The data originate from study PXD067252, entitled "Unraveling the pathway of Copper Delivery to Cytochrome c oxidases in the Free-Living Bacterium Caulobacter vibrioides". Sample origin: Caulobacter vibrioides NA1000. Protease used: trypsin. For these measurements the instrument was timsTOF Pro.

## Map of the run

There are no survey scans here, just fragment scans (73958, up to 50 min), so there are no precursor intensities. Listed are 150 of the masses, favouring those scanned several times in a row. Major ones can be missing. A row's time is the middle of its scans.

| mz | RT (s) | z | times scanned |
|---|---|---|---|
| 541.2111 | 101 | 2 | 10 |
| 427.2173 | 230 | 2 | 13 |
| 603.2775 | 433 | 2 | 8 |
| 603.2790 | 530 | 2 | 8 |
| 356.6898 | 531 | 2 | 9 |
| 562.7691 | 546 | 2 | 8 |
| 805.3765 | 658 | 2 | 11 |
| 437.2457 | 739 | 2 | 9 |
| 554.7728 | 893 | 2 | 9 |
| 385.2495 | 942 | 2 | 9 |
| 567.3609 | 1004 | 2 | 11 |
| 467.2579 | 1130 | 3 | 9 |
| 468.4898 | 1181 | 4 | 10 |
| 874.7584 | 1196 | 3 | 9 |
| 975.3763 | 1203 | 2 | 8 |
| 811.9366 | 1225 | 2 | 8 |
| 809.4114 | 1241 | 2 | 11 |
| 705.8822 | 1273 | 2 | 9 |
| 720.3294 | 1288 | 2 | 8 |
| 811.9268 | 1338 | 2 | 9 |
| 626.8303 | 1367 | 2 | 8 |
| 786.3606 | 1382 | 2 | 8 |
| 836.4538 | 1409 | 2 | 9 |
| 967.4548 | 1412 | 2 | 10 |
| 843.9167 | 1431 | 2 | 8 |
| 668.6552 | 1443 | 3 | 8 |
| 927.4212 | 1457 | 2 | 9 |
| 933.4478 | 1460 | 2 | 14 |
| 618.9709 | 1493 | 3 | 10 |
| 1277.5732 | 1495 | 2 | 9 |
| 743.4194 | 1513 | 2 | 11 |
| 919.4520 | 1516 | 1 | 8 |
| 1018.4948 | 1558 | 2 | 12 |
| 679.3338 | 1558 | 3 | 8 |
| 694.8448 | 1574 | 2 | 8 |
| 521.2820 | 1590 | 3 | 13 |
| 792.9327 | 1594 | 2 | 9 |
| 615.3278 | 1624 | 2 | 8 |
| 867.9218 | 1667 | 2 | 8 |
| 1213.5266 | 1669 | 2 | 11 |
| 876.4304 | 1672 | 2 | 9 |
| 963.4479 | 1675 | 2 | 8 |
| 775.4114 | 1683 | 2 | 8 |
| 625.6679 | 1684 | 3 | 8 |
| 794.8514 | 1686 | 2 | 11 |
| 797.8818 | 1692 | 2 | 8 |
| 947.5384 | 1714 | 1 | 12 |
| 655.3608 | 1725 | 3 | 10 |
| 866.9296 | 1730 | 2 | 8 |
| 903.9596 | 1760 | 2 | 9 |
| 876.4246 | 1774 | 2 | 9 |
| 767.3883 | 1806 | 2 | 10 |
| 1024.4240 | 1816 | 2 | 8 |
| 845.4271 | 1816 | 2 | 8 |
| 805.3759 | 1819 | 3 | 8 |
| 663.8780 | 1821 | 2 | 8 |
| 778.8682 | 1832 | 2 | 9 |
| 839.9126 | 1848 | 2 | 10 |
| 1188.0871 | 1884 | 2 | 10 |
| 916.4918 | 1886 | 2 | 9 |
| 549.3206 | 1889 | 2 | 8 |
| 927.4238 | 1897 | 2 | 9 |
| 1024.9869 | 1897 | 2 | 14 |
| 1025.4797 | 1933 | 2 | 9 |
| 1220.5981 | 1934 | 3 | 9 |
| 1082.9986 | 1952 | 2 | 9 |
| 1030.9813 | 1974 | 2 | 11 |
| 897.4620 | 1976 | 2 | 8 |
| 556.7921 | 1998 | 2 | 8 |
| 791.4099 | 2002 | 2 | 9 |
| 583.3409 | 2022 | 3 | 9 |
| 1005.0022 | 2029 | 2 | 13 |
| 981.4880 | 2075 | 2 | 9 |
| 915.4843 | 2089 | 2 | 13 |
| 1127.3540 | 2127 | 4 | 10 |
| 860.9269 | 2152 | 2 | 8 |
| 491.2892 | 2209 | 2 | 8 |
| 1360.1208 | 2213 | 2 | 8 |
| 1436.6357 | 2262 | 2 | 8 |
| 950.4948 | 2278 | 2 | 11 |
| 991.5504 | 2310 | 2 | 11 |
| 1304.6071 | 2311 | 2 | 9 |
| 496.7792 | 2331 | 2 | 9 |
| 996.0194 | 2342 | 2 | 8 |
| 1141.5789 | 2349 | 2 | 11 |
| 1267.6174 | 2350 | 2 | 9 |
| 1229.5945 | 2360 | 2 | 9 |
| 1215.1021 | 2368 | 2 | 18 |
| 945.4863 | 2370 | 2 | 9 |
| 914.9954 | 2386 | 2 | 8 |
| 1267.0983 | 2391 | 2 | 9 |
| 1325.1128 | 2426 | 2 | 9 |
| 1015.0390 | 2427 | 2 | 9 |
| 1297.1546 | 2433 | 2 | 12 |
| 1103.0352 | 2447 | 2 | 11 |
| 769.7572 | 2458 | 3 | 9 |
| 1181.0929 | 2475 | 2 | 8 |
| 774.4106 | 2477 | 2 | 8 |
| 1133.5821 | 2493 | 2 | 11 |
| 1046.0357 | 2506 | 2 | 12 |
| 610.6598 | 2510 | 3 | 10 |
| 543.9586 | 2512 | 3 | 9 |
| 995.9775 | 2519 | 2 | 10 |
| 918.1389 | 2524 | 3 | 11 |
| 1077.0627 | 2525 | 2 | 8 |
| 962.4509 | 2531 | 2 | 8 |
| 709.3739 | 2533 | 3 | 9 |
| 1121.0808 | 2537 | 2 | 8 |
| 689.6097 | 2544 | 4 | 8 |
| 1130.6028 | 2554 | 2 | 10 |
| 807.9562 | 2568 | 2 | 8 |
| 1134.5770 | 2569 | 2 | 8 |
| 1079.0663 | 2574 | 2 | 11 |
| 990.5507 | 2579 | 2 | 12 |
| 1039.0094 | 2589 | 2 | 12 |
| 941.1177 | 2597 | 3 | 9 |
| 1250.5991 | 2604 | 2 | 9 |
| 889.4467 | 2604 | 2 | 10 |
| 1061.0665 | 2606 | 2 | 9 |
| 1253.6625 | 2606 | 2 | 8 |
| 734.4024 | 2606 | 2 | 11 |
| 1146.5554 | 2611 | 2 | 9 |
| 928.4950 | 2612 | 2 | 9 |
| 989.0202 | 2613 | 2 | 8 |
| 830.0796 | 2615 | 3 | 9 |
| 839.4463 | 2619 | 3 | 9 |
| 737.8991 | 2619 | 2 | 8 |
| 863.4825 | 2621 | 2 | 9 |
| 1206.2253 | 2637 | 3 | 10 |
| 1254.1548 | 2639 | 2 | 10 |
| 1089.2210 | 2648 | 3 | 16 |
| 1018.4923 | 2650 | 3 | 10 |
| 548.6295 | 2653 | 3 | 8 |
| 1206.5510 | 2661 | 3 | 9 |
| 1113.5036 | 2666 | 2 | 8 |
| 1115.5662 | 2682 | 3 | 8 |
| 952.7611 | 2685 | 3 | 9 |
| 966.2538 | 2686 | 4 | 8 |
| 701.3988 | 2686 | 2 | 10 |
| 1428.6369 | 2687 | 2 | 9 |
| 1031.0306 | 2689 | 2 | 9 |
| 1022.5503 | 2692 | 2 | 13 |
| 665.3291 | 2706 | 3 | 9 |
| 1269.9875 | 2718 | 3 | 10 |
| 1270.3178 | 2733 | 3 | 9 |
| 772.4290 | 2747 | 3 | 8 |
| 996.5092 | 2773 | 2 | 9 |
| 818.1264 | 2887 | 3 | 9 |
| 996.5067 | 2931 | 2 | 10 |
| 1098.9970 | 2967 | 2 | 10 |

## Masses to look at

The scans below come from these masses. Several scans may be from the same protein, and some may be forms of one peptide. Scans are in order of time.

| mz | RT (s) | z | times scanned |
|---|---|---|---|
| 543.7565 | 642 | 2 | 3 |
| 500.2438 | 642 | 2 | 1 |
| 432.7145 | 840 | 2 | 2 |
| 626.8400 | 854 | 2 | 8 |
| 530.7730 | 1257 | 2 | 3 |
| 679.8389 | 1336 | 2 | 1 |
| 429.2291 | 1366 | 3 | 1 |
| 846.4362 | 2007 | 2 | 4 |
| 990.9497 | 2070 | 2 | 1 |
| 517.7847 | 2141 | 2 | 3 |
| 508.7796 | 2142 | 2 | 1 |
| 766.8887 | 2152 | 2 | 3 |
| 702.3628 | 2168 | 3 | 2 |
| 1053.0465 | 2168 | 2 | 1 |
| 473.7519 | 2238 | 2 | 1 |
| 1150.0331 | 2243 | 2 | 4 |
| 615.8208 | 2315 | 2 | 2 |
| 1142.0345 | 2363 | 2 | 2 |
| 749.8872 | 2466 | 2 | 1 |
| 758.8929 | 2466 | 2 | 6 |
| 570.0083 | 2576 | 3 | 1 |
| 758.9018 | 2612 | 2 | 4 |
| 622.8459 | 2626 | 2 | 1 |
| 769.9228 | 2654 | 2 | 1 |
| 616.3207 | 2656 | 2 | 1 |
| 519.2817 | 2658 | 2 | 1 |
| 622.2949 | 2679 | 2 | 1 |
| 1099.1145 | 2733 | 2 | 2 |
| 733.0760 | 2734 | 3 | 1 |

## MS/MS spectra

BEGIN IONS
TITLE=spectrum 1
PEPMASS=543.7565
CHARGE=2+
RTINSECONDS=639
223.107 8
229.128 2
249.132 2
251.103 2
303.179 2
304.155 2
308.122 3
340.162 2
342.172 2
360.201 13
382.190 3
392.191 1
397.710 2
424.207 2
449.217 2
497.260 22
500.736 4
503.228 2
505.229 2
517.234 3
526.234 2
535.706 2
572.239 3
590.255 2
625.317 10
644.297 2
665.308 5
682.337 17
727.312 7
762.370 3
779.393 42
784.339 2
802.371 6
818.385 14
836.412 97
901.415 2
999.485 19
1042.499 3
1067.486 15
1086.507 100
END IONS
Peaks accounted for: 1086.507 is precursor, 836.412 is y8, 779.393 is y7, 497.260 is y4, 999.485 is y9, 682.337 is y6, 360.201 is y3, 625.317 is y5, 223.107 is a2, 727.312 is b7, 665.308 is y6-NH3, 308.122 is b3, 572.239 is b6-H2O, 762.370 is y7-NH3, 784.339 is b8, 590.255 is b6, 340.162 is int(GPGQ), 303.179 is y2, 251.103 is b2
ID: SYGPGQHGQR
Match confidence: confident
From: Small ribosomal subunit protein uS4 (rpsD, B8H053)

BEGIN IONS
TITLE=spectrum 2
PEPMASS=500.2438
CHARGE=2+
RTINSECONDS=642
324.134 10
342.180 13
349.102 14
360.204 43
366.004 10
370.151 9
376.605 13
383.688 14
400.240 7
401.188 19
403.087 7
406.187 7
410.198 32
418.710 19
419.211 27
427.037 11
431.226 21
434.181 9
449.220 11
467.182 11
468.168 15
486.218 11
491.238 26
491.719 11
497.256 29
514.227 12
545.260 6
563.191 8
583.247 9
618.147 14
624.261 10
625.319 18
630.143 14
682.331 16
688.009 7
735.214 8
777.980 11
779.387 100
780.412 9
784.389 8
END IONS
Compared with scan 1, this peptide measures about 87.03 Da lighter. Recurring here: scan 1's y3, y4, y5, y6 and y7.
Peaks accounted for: 779.387 is y7, 360.204 is y3, 410.198 is y8-NH3++, 497.256 is y4, 491.238 is precursor-H2O++, 418.710 is y8++, 625.319 is y5, 682.331 is y6, 491.719 is precursor-NH3++
ID: YGPGQHGQR
Match confidence: confident
From: Small ribosomal subunit protein uS4 (rpsD, B8H053)

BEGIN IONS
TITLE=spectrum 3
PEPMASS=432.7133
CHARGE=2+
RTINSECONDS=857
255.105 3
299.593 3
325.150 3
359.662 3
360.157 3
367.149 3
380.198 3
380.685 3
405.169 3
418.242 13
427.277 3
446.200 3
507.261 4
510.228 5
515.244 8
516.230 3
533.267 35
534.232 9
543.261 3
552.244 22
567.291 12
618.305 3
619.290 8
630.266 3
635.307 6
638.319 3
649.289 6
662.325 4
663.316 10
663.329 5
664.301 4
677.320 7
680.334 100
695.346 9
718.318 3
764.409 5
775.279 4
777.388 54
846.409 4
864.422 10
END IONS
Peaks accounted for: 680.334 is y5, 777.388 is y6, 533.267 is y4, 418.242 is y3, 864.422 is precursor, 663.316 is y5-NH3, 534.232 is int(FDRD), 662.325 is y5-H2O, 380.685 is y6-NH3++, 359.662 is b6++, 360.157 is int(PFD), 380.198 is y6-H2O++, 718.318 is b6
ID: SPFDRDK
Match confidence: confident
From: Transcriptional repressor NrdR (nrdR, B8H533)

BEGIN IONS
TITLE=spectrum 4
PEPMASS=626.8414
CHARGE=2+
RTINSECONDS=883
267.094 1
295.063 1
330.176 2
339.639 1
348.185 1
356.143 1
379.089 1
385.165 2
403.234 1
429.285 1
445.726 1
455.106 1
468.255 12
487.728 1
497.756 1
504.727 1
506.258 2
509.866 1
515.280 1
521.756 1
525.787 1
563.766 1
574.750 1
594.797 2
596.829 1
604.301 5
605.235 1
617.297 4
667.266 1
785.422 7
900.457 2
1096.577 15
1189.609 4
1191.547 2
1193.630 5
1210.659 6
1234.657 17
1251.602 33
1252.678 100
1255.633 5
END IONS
Peaks accounted for: 1252.678 is precursor, 1096.577 is y9, 468.255 is b4, 785.422 is y6, 900.457 is y7, 403.234 is y3
ID: RPVDPERVER
Match confidence: fairly confident
From: Transcriptional repressor NrdR (nrdR, B8H533)

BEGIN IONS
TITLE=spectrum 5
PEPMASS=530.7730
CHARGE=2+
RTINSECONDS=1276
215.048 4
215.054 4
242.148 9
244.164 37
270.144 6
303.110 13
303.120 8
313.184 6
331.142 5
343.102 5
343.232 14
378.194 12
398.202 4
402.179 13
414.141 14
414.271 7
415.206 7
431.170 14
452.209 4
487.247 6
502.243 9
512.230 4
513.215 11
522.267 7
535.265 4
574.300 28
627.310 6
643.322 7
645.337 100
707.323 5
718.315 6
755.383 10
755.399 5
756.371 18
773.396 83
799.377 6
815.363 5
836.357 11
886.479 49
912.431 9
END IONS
Peaks accounted for: 645.337 is y6, 773.396 is y7, 886.479 is y8, 244.164 is y2, 574.300 is y5, 756.371 is y7-NH3, 343.232 is y3, 431.170 is int(QAC(cam)A), 402.179 is int(AC(cam)AV), 303.110 is int(AC(cam)A), 242.148 is int(LQ), 414.271 is y4, 522.267 is precursor-NH3++, 313.184 is int(LQA), 487.247 is b5, 718.315 is b7, 799.377 is b8-H2O, 270.144 is b3-H2O, 331.142 is int(C(cam)AV), 398.202 is b4-H2O
ID: SSLQAC(cam)AVPK
Match confidence: confident
From: Ribonuclease T2 (CCNA_00030, A0A0H3C3L9)

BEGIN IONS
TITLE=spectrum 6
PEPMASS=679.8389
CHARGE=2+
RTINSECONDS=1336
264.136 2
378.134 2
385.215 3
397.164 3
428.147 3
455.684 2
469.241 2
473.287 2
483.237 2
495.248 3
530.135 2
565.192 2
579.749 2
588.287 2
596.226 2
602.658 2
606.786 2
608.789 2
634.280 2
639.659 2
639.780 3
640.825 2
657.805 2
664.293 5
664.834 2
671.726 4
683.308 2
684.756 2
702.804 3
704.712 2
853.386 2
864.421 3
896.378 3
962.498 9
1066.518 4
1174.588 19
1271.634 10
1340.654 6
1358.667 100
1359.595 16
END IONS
Peaks accounted for: 1358.667 is precursor, 1174.588 is y10, 1271.634 is y11, 962.498 is y8, 495.248 is y4, 864.421 is b8, 264.136 is b3-H2O, 606.786 is b11++
ID: SPPDPVRDNSFK
Match confidence: fairly confident
From: RNA polymerase EcfG family sigma factor sigT (sigT, A0A0H3CDS0)

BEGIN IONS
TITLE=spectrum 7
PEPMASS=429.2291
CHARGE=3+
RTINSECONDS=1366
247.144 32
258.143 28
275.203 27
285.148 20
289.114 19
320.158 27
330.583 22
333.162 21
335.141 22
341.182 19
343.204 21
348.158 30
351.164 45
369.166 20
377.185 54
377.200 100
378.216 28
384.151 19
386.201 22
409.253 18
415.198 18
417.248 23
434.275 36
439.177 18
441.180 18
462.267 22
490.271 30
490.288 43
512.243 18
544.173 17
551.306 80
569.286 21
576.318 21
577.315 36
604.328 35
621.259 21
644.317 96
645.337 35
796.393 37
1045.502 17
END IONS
Peaks accounted for: 377.200 is y3, 644.317 is y6-NH3, 490.288 is y4, 796.393 is b7, 434.275 is a4, 604.328 is y5, 258.143 is y2-H2O, 462.267 is b4, 386.201 is int(GNLT), 333.162 is b6-NH3++, 384.151 is int(GYY)
ID: LKGYYGNLTEK
Match confidence: fairly confident
From: Small ribosomal subunit protein uS4 (rpsD, B8H053)

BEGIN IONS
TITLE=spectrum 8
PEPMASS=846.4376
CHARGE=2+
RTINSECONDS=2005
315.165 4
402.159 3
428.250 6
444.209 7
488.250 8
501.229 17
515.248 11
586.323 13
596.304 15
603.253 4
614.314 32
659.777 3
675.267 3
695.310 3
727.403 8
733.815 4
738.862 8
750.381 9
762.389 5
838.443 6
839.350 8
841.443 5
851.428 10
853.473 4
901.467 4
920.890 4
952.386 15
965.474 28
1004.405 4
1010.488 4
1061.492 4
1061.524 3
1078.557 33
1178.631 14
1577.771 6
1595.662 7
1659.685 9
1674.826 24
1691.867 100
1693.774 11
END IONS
Peaks accounted for: 1691.867 is precursor, 1078.557 is y9, 614.314 is b7, 965.474 is y8, 596.304 is b7-H2O, 586.323 is a7, 515.248 is b6, 851.428 is y7, 750.381 is y6, 727.403 is b8, 444.209 is b5, 428.250 is int(VLNT), 841.443 is b9, 315.165 is int(SGAV), 1061.524 is y9-NH3
ID: IGESGAVLNTDM(ox)TVIR
Match confidence: fairly confident
From: DUF599 domain-containing protein (CCNA_01070, A0A0H3C5G8)

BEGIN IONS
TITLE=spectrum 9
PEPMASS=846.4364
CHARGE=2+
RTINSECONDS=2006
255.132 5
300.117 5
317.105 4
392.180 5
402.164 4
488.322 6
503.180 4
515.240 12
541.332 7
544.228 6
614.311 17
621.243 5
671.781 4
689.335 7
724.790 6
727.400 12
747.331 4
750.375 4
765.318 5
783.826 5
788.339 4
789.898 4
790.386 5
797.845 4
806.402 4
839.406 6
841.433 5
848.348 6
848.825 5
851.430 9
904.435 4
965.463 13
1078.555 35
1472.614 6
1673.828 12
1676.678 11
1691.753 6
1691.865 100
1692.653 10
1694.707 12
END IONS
Same precursor as scan 8 and at about the same time. Recurring here: that scan's b6, b7, b8, b9, y6, y7, y8 and y9.
Peaks accounted for: 1691.865 is precursor, 1078.555 is y9, 614.311 is b7, 965.463 is y8, 515.240 is b6, 727.400 is b8, 851.430 is y7, 488.322 is y4, 841.433 is b9, 750.375 is y6, 789.898 is y15++
ID: IGESGAVLNTDM(ox)TVIR
Match confidence: fairly confident
From: DUF599 domain-containing protein (CCNA_01070, A0A0H3C5G8)

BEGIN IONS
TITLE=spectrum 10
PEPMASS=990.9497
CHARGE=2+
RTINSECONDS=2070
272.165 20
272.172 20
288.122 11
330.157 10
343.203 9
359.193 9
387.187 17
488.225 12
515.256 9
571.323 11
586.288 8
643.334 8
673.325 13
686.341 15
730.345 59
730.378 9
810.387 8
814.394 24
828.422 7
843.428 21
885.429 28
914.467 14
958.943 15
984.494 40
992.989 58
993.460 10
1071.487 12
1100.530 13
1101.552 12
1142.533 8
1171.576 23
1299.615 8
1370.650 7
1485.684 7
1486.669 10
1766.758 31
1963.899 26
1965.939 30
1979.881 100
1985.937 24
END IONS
Peaks accounted for: 1766.758 is y17, 1171.576 is b12, 686.341 is b7, 488.225 is b5, 810.387 is b9-H2O, 828.422 is b9, 1370.650 is b14, 1485.684 is b15
ID: TLTGDPTAADDLAQDAM(ox)MK
Match confidence: tentative
Other candidates: TLTGDPTAADDLAQDAMM(ox)K - tentative
Too few site-determining ions to place the modification firmly.
From: RNA polymerase EcfG family sigma factor sigT (sigT, A0A0H3CDS0)

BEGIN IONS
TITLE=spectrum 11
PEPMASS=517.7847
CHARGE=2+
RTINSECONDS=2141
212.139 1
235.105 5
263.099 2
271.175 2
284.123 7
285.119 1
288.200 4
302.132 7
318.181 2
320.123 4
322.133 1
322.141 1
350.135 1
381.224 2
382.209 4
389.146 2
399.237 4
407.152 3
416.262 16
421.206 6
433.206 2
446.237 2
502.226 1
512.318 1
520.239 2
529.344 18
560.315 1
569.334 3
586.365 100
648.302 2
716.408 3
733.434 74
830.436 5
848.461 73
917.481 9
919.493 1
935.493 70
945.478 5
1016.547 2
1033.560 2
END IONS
Peaks accounted for: 586.365 is y5, 733.434 is y6, 848.461 is y7, 935.493 is y8, 529.344 is y4, 416.262 is y3, 917.481 is y8-H2O, 284.123 is b3-H2O, 302.132 is b3, 288.200 is y2, 399.237 is y3-NH3, 320.123 is int(DFG), 407.152 is int(SDFG), 569.334 is y5-NH3, 716.408 is y6-NH3, 433.206 is int(DFGL), 446.237 is int(FGLQ), 318.181 is int(FGL), 271.175 is y2-NH3, 350.135 is int(SDF), 512.318 is y4-NH3
ID: VSDFGLQLR
Match confidence: confident
From: Small ribosomal subunit protein uS4 (rpsD, B8H053)

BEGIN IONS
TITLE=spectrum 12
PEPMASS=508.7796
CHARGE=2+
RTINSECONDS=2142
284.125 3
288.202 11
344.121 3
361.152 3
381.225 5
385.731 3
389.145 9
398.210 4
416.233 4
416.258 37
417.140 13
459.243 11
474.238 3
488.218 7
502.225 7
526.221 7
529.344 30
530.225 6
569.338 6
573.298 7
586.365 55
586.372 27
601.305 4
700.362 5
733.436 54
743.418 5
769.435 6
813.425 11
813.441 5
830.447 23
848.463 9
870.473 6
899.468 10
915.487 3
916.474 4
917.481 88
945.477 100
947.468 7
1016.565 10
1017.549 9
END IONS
Compared with scan 11, this peptide measures about 18.01 Da lighter. The peaks in common include that scan's y2, y3, y4, y5 and y6. Shifted by that mass: scan 11's b3 to 284.125, y7 to 830.447, y8 to 917.481.
Peaks accounted for: 917.481 is y8, 586.365 is y5, 733.436 is y6, 416.258 is y3, 529.344 is y4, 830.447 is y7, 288.202 is y2, 813.425 is y7-NH3, 459.243 is y8++, 899.468 is y8-H2O, 389.145 is int(SD(-h2o)FG), 573.298 is a6, 488.218 is b5, 569.338 is y5-NH3, 601.305 is b6, 284.125 is b3
ID: VSD(-h2o)FGLQLR
Match confidence: leaning
Other candidates: VS(-h2o)DFGLQLR - doubtful
Too few site-determining ions to place the modification firmly.
From: Small ribosomal subunit protein uS4 (rpsD, B8H053)

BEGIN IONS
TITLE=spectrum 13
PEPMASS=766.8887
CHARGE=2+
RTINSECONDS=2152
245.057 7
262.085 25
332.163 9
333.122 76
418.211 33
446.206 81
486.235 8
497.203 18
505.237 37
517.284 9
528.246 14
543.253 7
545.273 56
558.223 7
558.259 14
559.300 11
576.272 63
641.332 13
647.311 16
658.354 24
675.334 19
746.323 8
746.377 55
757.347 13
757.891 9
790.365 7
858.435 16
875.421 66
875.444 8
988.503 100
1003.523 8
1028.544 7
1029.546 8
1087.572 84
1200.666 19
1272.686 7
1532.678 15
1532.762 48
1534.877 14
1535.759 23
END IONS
Peaks accounted for: 988.503 is y9, 1087.572 is y10, 446.206 is b4, 333.122 is b3, 875.421 is y8, 576.272 is y5, 545.273 is b5, 746.377 is y7, 1532.762 is precursor, 505.237 is y4, 418.211 is a4, 262.085 is b2, 658.354 is b6, 1200.666 is y11, 675.334 is y6, 858.435 is b8, 528.246 is b5-NH3, 558.259 is y5-H2O, 641.332 is b6-NH3, 757.891 is precursor-H2O++, 332.163 is int(M(ox)AL), 1029.546 is b10 iso1, 1028.544 is b10, 245.057 is b2-NH3
ID: NM(ox)ALVLEAVASNER
Match confidence: confident
From: Small ribosomal subunit protein uS4 (rpsD, B8H053)

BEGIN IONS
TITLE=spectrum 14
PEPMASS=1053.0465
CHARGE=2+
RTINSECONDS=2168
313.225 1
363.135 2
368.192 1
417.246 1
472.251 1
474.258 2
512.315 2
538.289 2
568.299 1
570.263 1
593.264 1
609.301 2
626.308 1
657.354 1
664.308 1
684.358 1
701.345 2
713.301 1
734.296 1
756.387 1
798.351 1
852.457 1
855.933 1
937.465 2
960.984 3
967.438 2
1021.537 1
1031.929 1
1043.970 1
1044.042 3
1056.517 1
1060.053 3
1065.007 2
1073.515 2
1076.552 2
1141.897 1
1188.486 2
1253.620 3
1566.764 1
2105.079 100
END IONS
Peaks accounted for: 2105.079 is precursor, 1044.042 is precursor-H2O++, 960.984 is y19++, 1253.620 is y11, 609.301 is y5, 684.358 is b8, 472.251 is y4, 852.457 is b10, 756.387 is y6
ID: ALGVQASGPAPADTLFHPEAR
Match confidence: fairly confident
From: 4-hydroxythreonine-4-phosphate dehydrogenase (pdxA, Q9A7N4)

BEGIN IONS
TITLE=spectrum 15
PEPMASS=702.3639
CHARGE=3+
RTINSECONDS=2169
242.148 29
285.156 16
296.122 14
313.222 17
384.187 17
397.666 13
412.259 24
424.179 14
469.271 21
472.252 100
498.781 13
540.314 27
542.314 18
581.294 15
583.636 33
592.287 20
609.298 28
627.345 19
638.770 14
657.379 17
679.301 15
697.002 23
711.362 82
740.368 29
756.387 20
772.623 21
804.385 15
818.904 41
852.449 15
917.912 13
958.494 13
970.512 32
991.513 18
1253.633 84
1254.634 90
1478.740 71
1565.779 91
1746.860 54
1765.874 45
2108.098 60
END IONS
Same neutral mass as scan 14, at another charge and at about the same time. The peaks in common include scan 14's b10, y4, y5, y6 and y11.
Peaks accounted for: 472.252 is y4, 1565.779 is y15, 1254.634 is y11 iso1, 1253.633 is y11, 711.362 is y13++, 1478.740 is y14, 1746.860 is y17-H2O, 818.904 is y16++, 970.512 is y8, 242.148 is b3, 609.298 is y5, 540.314 is b6, 469.271 is b5, 592.287 is y5-NH3, 756.387 is y6, 627.345 is b7, 285.156 is int(GVQ), 852.449 is b10
ID: ALGVQASGPAPADTLFHPEAR
Match confidence: confident
From: 4-hydroxythreonine-4-phosphate dehydrogenase (pdxA, Q9A7N4)

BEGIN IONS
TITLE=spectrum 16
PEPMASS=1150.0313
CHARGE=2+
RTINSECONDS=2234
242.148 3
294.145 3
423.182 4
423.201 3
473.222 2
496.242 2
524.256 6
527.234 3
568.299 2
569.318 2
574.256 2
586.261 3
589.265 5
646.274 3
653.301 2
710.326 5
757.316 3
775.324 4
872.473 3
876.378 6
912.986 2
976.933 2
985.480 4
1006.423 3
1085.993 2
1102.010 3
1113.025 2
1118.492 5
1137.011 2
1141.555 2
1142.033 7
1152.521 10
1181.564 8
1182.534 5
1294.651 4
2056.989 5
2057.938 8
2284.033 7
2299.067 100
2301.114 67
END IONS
Peaks accounted for: 2057.938 is y19, 1181.564 is y11, 524.256 is y4, 876.378 is b8, 589.265 is b5, 710.326 is y6, 1118.492 is b10, 775.324 is b7, 1294.651 is y12, 242.148 is b2, 757.316 is b7-H2O, 294.145 is y2, 653.301 is y5, 1085.993 is y20++, 473.222 is int(ETEL)
ID: QLESMGETELPSSTVGEMVM(ox)K
Match confidence: fairly confident
Other candidates: QLESMGETELPSSTVGEM(ox)VMK - doubtful
Too few site-determining ions to place the modification firmly.
From: Transcriptional repressor NrdR (nrdR, B8H533)

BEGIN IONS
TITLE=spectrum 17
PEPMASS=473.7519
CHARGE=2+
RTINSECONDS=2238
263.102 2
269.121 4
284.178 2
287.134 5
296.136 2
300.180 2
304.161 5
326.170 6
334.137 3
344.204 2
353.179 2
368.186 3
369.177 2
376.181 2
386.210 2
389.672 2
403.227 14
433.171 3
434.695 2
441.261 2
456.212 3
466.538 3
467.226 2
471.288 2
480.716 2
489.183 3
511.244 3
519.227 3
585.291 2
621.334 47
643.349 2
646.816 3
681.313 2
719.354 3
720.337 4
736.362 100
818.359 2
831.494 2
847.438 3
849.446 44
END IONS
Peaks accounted for: none
ID: unknown

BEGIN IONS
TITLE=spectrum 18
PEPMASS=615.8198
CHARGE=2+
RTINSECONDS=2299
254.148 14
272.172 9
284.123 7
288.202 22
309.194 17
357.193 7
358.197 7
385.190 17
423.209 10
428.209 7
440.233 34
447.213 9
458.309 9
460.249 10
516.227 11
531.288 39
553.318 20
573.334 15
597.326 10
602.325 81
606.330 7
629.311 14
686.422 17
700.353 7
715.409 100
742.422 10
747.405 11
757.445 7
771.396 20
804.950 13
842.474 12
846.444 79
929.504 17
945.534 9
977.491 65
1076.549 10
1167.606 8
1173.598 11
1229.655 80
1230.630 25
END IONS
Peaks accounted for: 715.409 is y7, 602.325 is y6, 846.444 is y8, 977.491 is y9, 531.288 is y5, 1230.630 is precursor, 288.202 is y2, 771.396 is b8, 385.190 is b4, 629.311 is b6, 254.148 is b3, 1173.598 is y11, 516.227 is b5, 460.249 is y4, 1076.549 is y10, 700.353 is b7, 357.193 is a4
ID: GPVMMLAAGDLR
Match confidence: confident
From: 4-hydroxythreonine-4-phosphate dehydrogenase (pdxA, Q9A7N4)

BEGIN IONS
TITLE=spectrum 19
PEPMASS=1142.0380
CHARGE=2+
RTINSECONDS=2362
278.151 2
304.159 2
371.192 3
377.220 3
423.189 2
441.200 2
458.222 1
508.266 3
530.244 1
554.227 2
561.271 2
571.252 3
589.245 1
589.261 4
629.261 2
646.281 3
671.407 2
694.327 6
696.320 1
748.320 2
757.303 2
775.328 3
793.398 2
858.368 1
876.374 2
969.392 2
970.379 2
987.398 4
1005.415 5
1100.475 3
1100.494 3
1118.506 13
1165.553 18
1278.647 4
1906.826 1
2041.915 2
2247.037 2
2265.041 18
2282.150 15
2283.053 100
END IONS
Compared with scan 16, this peptide measures about 15.99 Da lighter. Shared peaks include that scan's b5, b7, b8 and b10. Moved by the same mass: that scan's y2 to 278.151, y4 to 508.266, y6 to 694.327, y11 to 1165.553, y12 to 1278.647.
Peaks accounted for: 2283.053 is precursor, 1165.553 is y11, 1118.506 is b10, 694.327 is y6, 1005.415 is b9, 987.398 is b9-H2O, 1278.647 is y12, 589.261 is b5, 646.281 is b6, 1100.494 is b10-H2O, 775.328 is b7, 377.220 is y3, 508.266 is y4, 571.252 is b5-H2O, 371.192 is b3, 876.374 is b8, 561.271 is a5, 2041.915 is y19, 441.200 is b4-NH3, 629.261 is b6-NH3, 793.398 is y7, 278.151 is y2, 1906.826 is b18, 458.222 is b4, 858.368 is b8-H2O
ID: QLESMGETELPSSTVGEMVMK
Match confidence: fairly confident
From: Transcriptional repressor NrdR (nrdR, B8H533)

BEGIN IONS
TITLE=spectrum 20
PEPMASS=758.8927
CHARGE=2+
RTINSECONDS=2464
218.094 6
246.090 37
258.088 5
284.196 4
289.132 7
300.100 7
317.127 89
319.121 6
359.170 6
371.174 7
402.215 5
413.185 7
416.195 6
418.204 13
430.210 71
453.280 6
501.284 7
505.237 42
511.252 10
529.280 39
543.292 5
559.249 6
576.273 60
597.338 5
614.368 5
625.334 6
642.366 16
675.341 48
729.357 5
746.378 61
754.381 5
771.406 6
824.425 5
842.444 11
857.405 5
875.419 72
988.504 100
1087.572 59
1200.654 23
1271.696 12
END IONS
Relative to scan 13, the neutral mass is about 15.99 Da lighter. Recurring here: scan 13's y4, y5, y6, y7, y8, y9, y10 and y11. Shifted by that mass: scan 13's b2 to 246.090, b3 to 317.127, b4 to 430.210, b5 to 529.280, b6 to 642.366.
Peaks accounted for: 988.504 is y9, 317.127 is b3, 875.419 is y8, 430.210 is b4, 746.378 is y7, 576.273 is y5, 1087.572 is y10, 675.341 is y6, 505.237 is y4, 529.280 is b5, 246.090 is b2, 1200.654 is y11, 642.366 is b6, 418.204 is y3, 1271.696 is y12, 842.444 is b8, 289.132 is a3, 501.284 is a5, 300.100 is b3-NH3, 413.185 is b4-NH3, 771.406 is b7, 559.249 is y5-NH3, 625.334 is b6-NH3, 218.094 is a2, 729.357 is y7-NH3, 614.368 is a6, 824.425 is b8-H2O, 754.381 is b7-NH3, 857.405 is y8-H2O, 402.215 is a4, 284.196 is int(ALV)
ID: NMALVLEAVASNER
Match confidence: confident
From: Small ribosomal subunit protein uS4 (rpsD, B8H053)

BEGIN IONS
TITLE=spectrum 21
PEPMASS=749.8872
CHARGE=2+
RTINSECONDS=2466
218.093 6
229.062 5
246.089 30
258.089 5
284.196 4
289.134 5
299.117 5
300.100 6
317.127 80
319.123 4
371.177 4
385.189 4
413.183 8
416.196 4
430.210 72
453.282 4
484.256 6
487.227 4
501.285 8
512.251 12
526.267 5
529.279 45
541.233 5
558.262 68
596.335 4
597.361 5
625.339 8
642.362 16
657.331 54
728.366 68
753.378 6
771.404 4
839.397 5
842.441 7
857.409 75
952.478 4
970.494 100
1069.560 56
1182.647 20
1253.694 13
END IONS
Against scan 20, this peptide measures about 18.01 Da lighter. Recurring here: scan 20's b2, b3, b4, b5, b6, b7 and b8. Moved by the same mass: that scan's y4 to 487.227, y5 to 558.262, y6 to 657.331, y7 to 728.366, y8 to 857.409.
Peaks accounted for: 970.494 is y9, 317.127 is b3, 857.409 is y8, 430.210 is b4, 558.262 is y5, 728.366 is y7, 1069.560 is y10, 657.331 is y6, 529.279 is b5, 246.089 is b2, 1182.647 is y11, 642.362 is b6, 512.251 is b5-NH3, 413.183 is b4-NH3, 625.339 is b6-NH3, 501.285 is a5, 842.441 is b8, 218.093 is a2, 300.100 is b3-NH3, 541.233 is y5-NH3, 289.134 is a3, 229.062 is b2-NH3, 839.397 is y8-H2O, 299.117 is b3-H2O, 284.196 is int(ALV), 771.404 is b7, 487.227 is y4, 952.478 is y9-H2O
ID: NMALVLEAVAS(-h2o)NER
Match confidence: tentative
Other candidates: NMALVLEAVASNE(-h2o)R - doubtful
Too few site-determining ions to place the modification firmly.
From: Small ribosomal subunit protein uS4 (rpsD, B8H053)

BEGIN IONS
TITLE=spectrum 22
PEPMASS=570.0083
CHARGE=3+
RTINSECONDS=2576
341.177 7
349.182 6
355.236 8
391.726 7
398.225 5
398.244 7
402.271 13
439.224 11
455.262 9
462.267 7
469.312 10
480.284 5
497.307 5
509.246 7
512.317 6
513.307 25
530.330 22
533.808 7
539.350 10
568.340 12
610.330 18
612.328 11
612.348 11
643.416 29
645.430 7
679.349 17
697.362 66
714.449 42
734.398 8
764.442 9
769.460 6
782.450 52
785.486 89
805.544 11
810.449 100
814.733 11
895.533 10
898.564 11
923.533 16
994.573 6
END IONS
Peaks accounted for: 810.449 is b8, 785.486 is y8, 697.362 is b7, 782.450 is a8, 714.449 is y7, 643.416 is y6, 513.307 is y5-NH3, 530.330 is y5, 610.330 is b6, 679.349 is b7-H2O, 923.533 is b9, 402.271 is y4, 898.564 is y9, 895.533 is a9, 355.236 is int(IQL), 398.244 is b4, 462.267 is b9++, 994.573 is b10, 349.182 is b7++, 769.460 is y15++
ID: GIARPDSLIAAIQLAAK
Match confidence: confident
From: 4-hydroxythreonine-4-phosphate dehydrogenase (pdxA, Q9A7N4)

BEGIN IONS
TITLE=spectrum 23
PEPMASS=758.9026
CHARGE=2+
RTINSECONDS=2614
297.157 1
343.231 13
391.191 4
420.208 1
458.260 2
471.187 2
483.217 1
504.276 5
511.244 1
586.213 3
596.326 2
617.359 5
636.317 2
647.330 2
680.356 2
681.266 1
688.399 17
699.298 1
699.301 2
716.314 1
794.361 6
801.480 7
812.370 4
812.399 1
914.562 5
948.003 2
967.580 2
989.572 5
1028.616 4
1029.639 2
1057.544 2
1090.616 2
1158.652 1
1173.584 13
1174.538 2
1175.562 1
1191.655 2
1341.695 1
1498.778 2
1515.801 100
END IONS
Peaks accounted for: 688.399 is y6, 801.480 is y7, 617.359 is y5, 504.276 is y4, 914.562 is y8, 812.370 is b8-NH3, 1028.616 is y9, 391.191 is y3, 586.213 is b6-NH3, 471.187 is b5-H2O, 699.298 is b7-NH3, 716.314 is b7
ID: GNTSENLIALLESR
Match confidence: confident
From: Small ribosomal subunit protein uS4 (rpsD, B8H053)

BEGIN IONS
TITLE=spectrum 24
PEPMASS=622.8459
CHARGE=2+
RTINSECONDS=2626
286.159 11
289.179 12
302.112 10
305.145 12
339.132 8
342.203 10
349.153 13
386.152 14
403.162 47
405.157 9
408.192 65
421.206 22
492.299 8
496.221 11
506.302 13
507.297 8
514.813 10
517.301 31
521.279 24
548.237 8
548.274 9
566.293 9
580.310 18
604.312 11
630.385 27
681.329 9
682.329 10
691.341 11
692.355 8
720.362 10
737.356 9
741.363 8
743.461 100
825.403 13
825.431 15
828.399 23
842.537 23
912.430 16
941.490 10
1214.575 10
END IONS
Peaks accounted for: 403.162 is b3, 517.301 is y5, 630.385 is y6, 842.537 is y8, 506.302 is y9-NH3++, 514.813 is y9++, 342.203 is int(LID)
ID: TDWVLIDIAAK
Match confidence: confident
From: Thioesterase (CCNA_02592, A0A0H3CAX7)

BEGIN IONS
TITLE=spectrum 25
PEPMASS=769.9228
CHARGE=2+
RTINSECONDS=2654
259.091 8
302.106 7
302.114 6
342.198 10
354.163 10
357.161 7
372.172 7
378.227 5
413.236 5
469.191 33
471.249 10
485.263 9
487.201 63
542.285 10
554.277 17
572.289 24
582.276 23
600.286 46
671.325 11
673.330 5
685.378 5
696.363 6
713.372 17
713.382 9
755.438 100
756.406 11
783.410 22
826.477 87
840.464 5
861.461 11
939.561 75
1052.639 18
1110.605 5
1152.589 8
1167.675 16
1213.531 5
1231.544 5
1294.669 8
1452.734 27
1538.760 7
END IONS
Peaks accounted for: 755.438 is y7, 826.477 is y8, 939.561 is y9, 487.201 is b4, 600.286 is b5, 469.191 is b4-H2O, 572.289 is a5, 582.276 is b5-H2O, 1052.639 is y10, 713.372 is b6, 1167.675 is y11, 471.249 is y4-NH3, 354.163 is b3-H2O, 342.198 is int(IDI), 259.091 is b2, 372.172 is b3, 685.378 is a6, 378.227 is y7++, 413.236 is int(DIIA)
ID: EEIDIIAPAVEALR
Match confidence: fairly confident
From: 4-hydroxythreonine-4-phosphate dehydrogenase (pdxA, Q9A7N4)
Apparently also in the isolation window: DWVTNVHDTYYLIGTAAGPHPYPVMVR, charge 4, m/z 768.88; its peaks: 302.114 is b2, 861.461 is y7, 1152.589 is y10, 1294.669 is y12, 1452.734 is y14

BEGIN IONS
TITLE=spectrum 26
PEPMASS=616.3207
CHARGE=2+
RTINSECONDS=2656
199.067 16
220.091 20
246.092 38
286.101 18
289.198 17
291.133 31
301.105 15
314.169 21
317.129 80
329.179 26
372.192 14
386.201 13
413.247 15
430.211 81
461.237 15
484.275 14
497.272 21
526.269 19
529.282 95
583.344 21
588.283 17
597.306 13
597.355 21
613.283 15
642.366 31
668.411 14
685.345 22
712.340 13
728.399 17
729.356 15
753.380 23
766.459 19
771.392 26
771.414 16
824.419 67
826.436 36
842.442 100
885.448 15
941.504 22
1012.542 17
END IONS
Relative to scan 20, the neutral mass is about 285.14 Da lighter. Shared peaks include scan 20's b2, b3, b4, b5, b6, b7 and b8. Shifted by that mass: scan 20's y4 to 220.091 (y2 here), y5 to 291.133 (y3 here), y7 to 461.237 (y5 here).
Peaks accounted for: 842.442 is b8, 529.282 is b5, 430.211 is b4, 317.129 is b3, 824.419 is b8-H2O, 246.092 is b2, 642.366 is b6, 291.133 is y3, 685.345 is y7-H2O, 941.504 is b9, 314.169 is int(LEA), 220.091 is y2, 1012.542 is b10, 771.414 is b7, 461.237 is y5, 372.192 is y4-H2O
ID: NMALVLEAVASN
Match confidence: confident
From: Small ribosomal subunit protein uS4 (rpsD, B8H053)

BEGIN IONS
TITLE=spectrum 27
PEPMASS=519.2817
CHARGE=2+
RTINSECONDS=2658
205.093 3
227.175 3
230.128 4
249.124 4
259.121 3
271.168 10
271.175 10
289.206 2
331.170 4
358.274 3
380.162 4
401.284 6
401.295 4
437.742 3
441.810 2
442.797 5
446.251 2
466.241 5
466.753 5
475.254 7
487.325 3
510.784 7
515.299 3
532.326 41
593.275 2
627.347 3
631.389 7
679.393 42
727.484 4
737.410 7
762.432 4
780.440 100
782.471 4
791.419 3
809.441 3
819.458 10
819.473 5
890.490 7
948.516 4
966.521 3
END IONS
Peaks accounted for: 780.440 is y6, 679.393 is y5, 532.326 is y4, 271.175 is y2-NH3, 475.254 is y7-NH3++, 401.284 is y3, 331.170 is a3, 380.162 is int(TFM), 948.516 is y7-H2O, 230.128 is a2, 249.124 is int(TF), 762.432 is y6-H2O, 966.521 is y7, 515.299 is y4-NH3, 227.175 is int(IL)
ID: AWTFMILR
Match confidence: confident
From: RNA polymerase EcfG family sigma factor sigT (sigT, A0A0H3CDS0)

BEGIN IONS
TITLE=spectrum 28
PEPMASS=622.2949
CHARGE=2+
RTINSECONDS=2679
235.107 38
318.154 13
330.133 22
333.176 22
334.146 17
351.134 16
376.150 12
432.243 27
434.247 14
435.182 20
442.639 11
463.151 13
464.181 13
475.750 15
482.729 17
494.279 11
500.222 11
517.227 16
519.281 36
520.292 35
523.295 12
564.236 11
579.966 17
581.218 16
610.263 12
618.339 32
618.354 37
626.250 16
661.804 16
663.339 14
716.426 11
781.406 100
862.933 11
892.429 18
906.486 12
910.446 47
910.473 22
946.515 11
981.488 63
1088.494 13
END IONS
Peaks accounted for: 781.406 is y7, 981.488 is y9, 910.446 is y8, 235.107 is a2, 519.281 is y5, 618.339 is y6, 432.243 is y4, 333.176 is y3, 892.429 is y8-H2O, 482.729 is y9-NH3++, 334.146 is b3, 626.250 is b5
ID: DFAEYVSVDAK
Match confidence: confident
From: Small ribosomal subunit protein uS4 (rpsD, B8H053)

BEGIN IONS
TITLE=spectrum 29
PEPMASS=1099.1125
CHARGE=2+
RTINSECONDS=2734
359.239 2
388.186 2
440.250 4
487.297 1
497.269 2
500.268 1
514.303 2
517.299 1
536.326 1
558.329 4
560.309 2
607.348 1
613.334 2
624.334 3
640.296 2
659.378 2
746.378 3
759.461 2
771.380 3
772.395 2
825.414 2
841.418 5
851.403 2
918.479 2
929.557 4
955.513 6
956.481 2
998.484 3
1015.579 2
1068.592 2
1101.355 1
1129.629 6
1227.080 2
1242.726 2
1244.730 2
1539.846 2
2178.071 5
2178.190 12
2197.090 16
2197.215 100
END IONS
Peaks accounted for: 2197.215 is precursor, 955.513 is b10, 1129.629 is y11, 558.329 is y5, 440.250 is b5, 624.334 is b7-H2O, 771.380 is b8, 359.239 is y3, 1015.579 is y10, 1242.726 is y12, 1068.592 is b11, 659.378 is y6, 487.297 is y4
ID: APSALTTEAIINSGLVTAQALR
Match confidence: fairly confident
From: 4-hydroxythreonine-4-phosphate dehydrogenase (pdxA, Q9A7N4)

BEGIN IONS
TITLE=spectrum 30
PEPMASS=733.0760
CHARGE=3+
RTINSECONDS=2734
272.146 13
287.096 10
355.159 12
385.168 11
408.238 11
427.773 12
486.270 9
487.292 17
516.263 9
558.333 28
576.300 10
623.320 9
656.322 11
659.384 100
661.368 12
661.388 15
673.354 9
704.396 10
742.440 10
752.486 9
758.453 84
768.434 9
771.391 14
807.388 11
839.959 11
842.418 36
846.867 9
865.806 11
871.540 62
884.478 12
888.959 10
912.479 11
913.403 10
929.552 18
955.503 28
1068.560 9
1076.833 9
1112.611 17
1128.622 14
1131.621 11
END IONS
The same neutral mass as scan 29, in a different charge state and at about the same time. Shared peaks include scan 29's b8, b10, y4, y5 and y6.
Peaks accounted for: 659.384 is y6, 758.453 is y7, 871.540 is y8, 842.418 is b9, 558.333 is y5, 955.503 is b10, 1112.611 is y11-NH3, 487.292 is y4, 771.391 is b8
ID: APSALTTEAIINSGLVTAQALR
Match confidence: fairly confident
From: 4-hydroxythreonine-4-phosphate dehydrogenase (pdxA, Q9A7N4)

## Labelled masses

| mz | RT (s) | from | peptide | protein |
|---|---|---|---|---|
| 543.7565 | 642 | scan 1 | SYGPGQHGQR | rpsD |
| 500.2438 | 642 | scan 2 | YGPGQHGQR | rpsD |
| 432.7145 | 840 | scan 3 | SPFDRDK | nrdR |
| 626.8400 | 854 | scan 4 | RPVDPERVER | nrdR |
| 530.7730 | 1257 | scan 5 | SSLQAC(cam)AVPK | Ribonuclease T2 (A0A0H3C3L9) |
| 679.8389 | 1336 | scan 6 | SPPDPVRDNSFK | sigT |
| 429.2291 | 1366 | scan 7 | LKGYYGNLTEK | rpsD |
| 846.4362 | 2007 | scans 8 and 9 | IGESGAVLNTDM(ox)TVIR | DUF599 domain-containing protein (A0A0H3C5G8) |
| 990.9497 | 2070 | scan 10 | TLTGDPTAADDLAQDAM(ox)MK (site uncertain) | sigT |
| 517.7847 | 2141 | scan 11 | VSDFGLQLR | rpsD |
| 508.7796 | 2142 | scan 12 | VSD(-h2o)FGLQLR (site uncertain) | rpsD |
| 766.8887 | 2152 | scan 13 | NM(ox)ALVLEAVASNER | rpsD |
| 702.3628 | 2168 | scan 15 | ALGVQASGPAPADTLFHPEAR | pdxA |
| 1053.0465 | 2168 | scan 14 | ALGVQASGPAPADTLFHPEAR | pdxA |
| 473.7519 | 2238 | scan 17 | unlabelled | - |
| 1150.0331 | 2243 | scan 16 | QLESMGETELPSSTVGEMVM(ox)K (site uncertain) | nrdR |
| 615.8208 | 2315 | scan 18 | GPVMMLAAGDLR | pdxA |
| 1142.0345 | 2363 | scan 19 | QLESMGETELPSSTVGEMVMK | nrdR |
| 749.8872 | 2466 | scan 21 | NMALVLEAVAS(-h2o)NER (site uncertain) | rpsD |
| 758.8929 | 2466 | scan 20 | NMALVLEAVASNER | rpsD |
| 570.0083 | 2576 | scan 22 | GIARPDSLIAAIQLAAK | pdxA |
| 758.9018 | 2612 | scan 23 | GNTSENLIALLESR | rpsD |
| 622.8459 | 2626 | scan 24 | TDWVLIDIAAK | Thioesterase (A0A0H3CAX7) |
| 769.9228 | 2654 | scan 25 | EEIDIIAPAVEALR | pdxA |
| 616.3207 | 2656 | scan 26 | NMALVLEAVASN | rpsD |
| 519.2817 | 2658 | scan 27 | AWTFMILR | sigT |
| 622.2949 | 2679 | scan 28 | DFAEYVSVDAK | rpsD |
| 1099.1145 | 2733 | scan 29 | APSALTTEAIINSGLVTAQALR | pdxA |
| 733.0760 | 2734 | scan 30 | APSALTTEAIINSGLVTAQALR | pdxA |

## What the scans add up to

- Scans 1, 2, 7, 11, 12, 13, 20, 21, 23, 26 and 28: 8 peptides of Small ribosomal subunit protein uS4 (rpsD, B8H053). These scans cover residues 31-40, 45-53, 58-68, 82-95 and 149-173 of its 205 residues.
- Scans 3, 4, 16 and 19: 3 peptides of Transcriptional repressor NrdR (nrdR, B8H533). These scans cover residues 59-65, 77-86 and 94-114 of its 157 residues.
- Scans 6, 10 and 27: 3 peptides of RNA polymerase EcfG family sigma factor sigT (sigT, A0A0H3CDS0). These scans cover residues 9-20, 36-54 and 70-77 of its 201 residues.
- Scans 14, 15, 18, 22, 25, 29 and 30: 5 peptides of 4-hydroxythreonine-4-phosphate dehydrogenase (pdxA, Q9A7N4). These scans cover residues 151-162, 175-196, 224-258 and 310-326 of its 333 residues.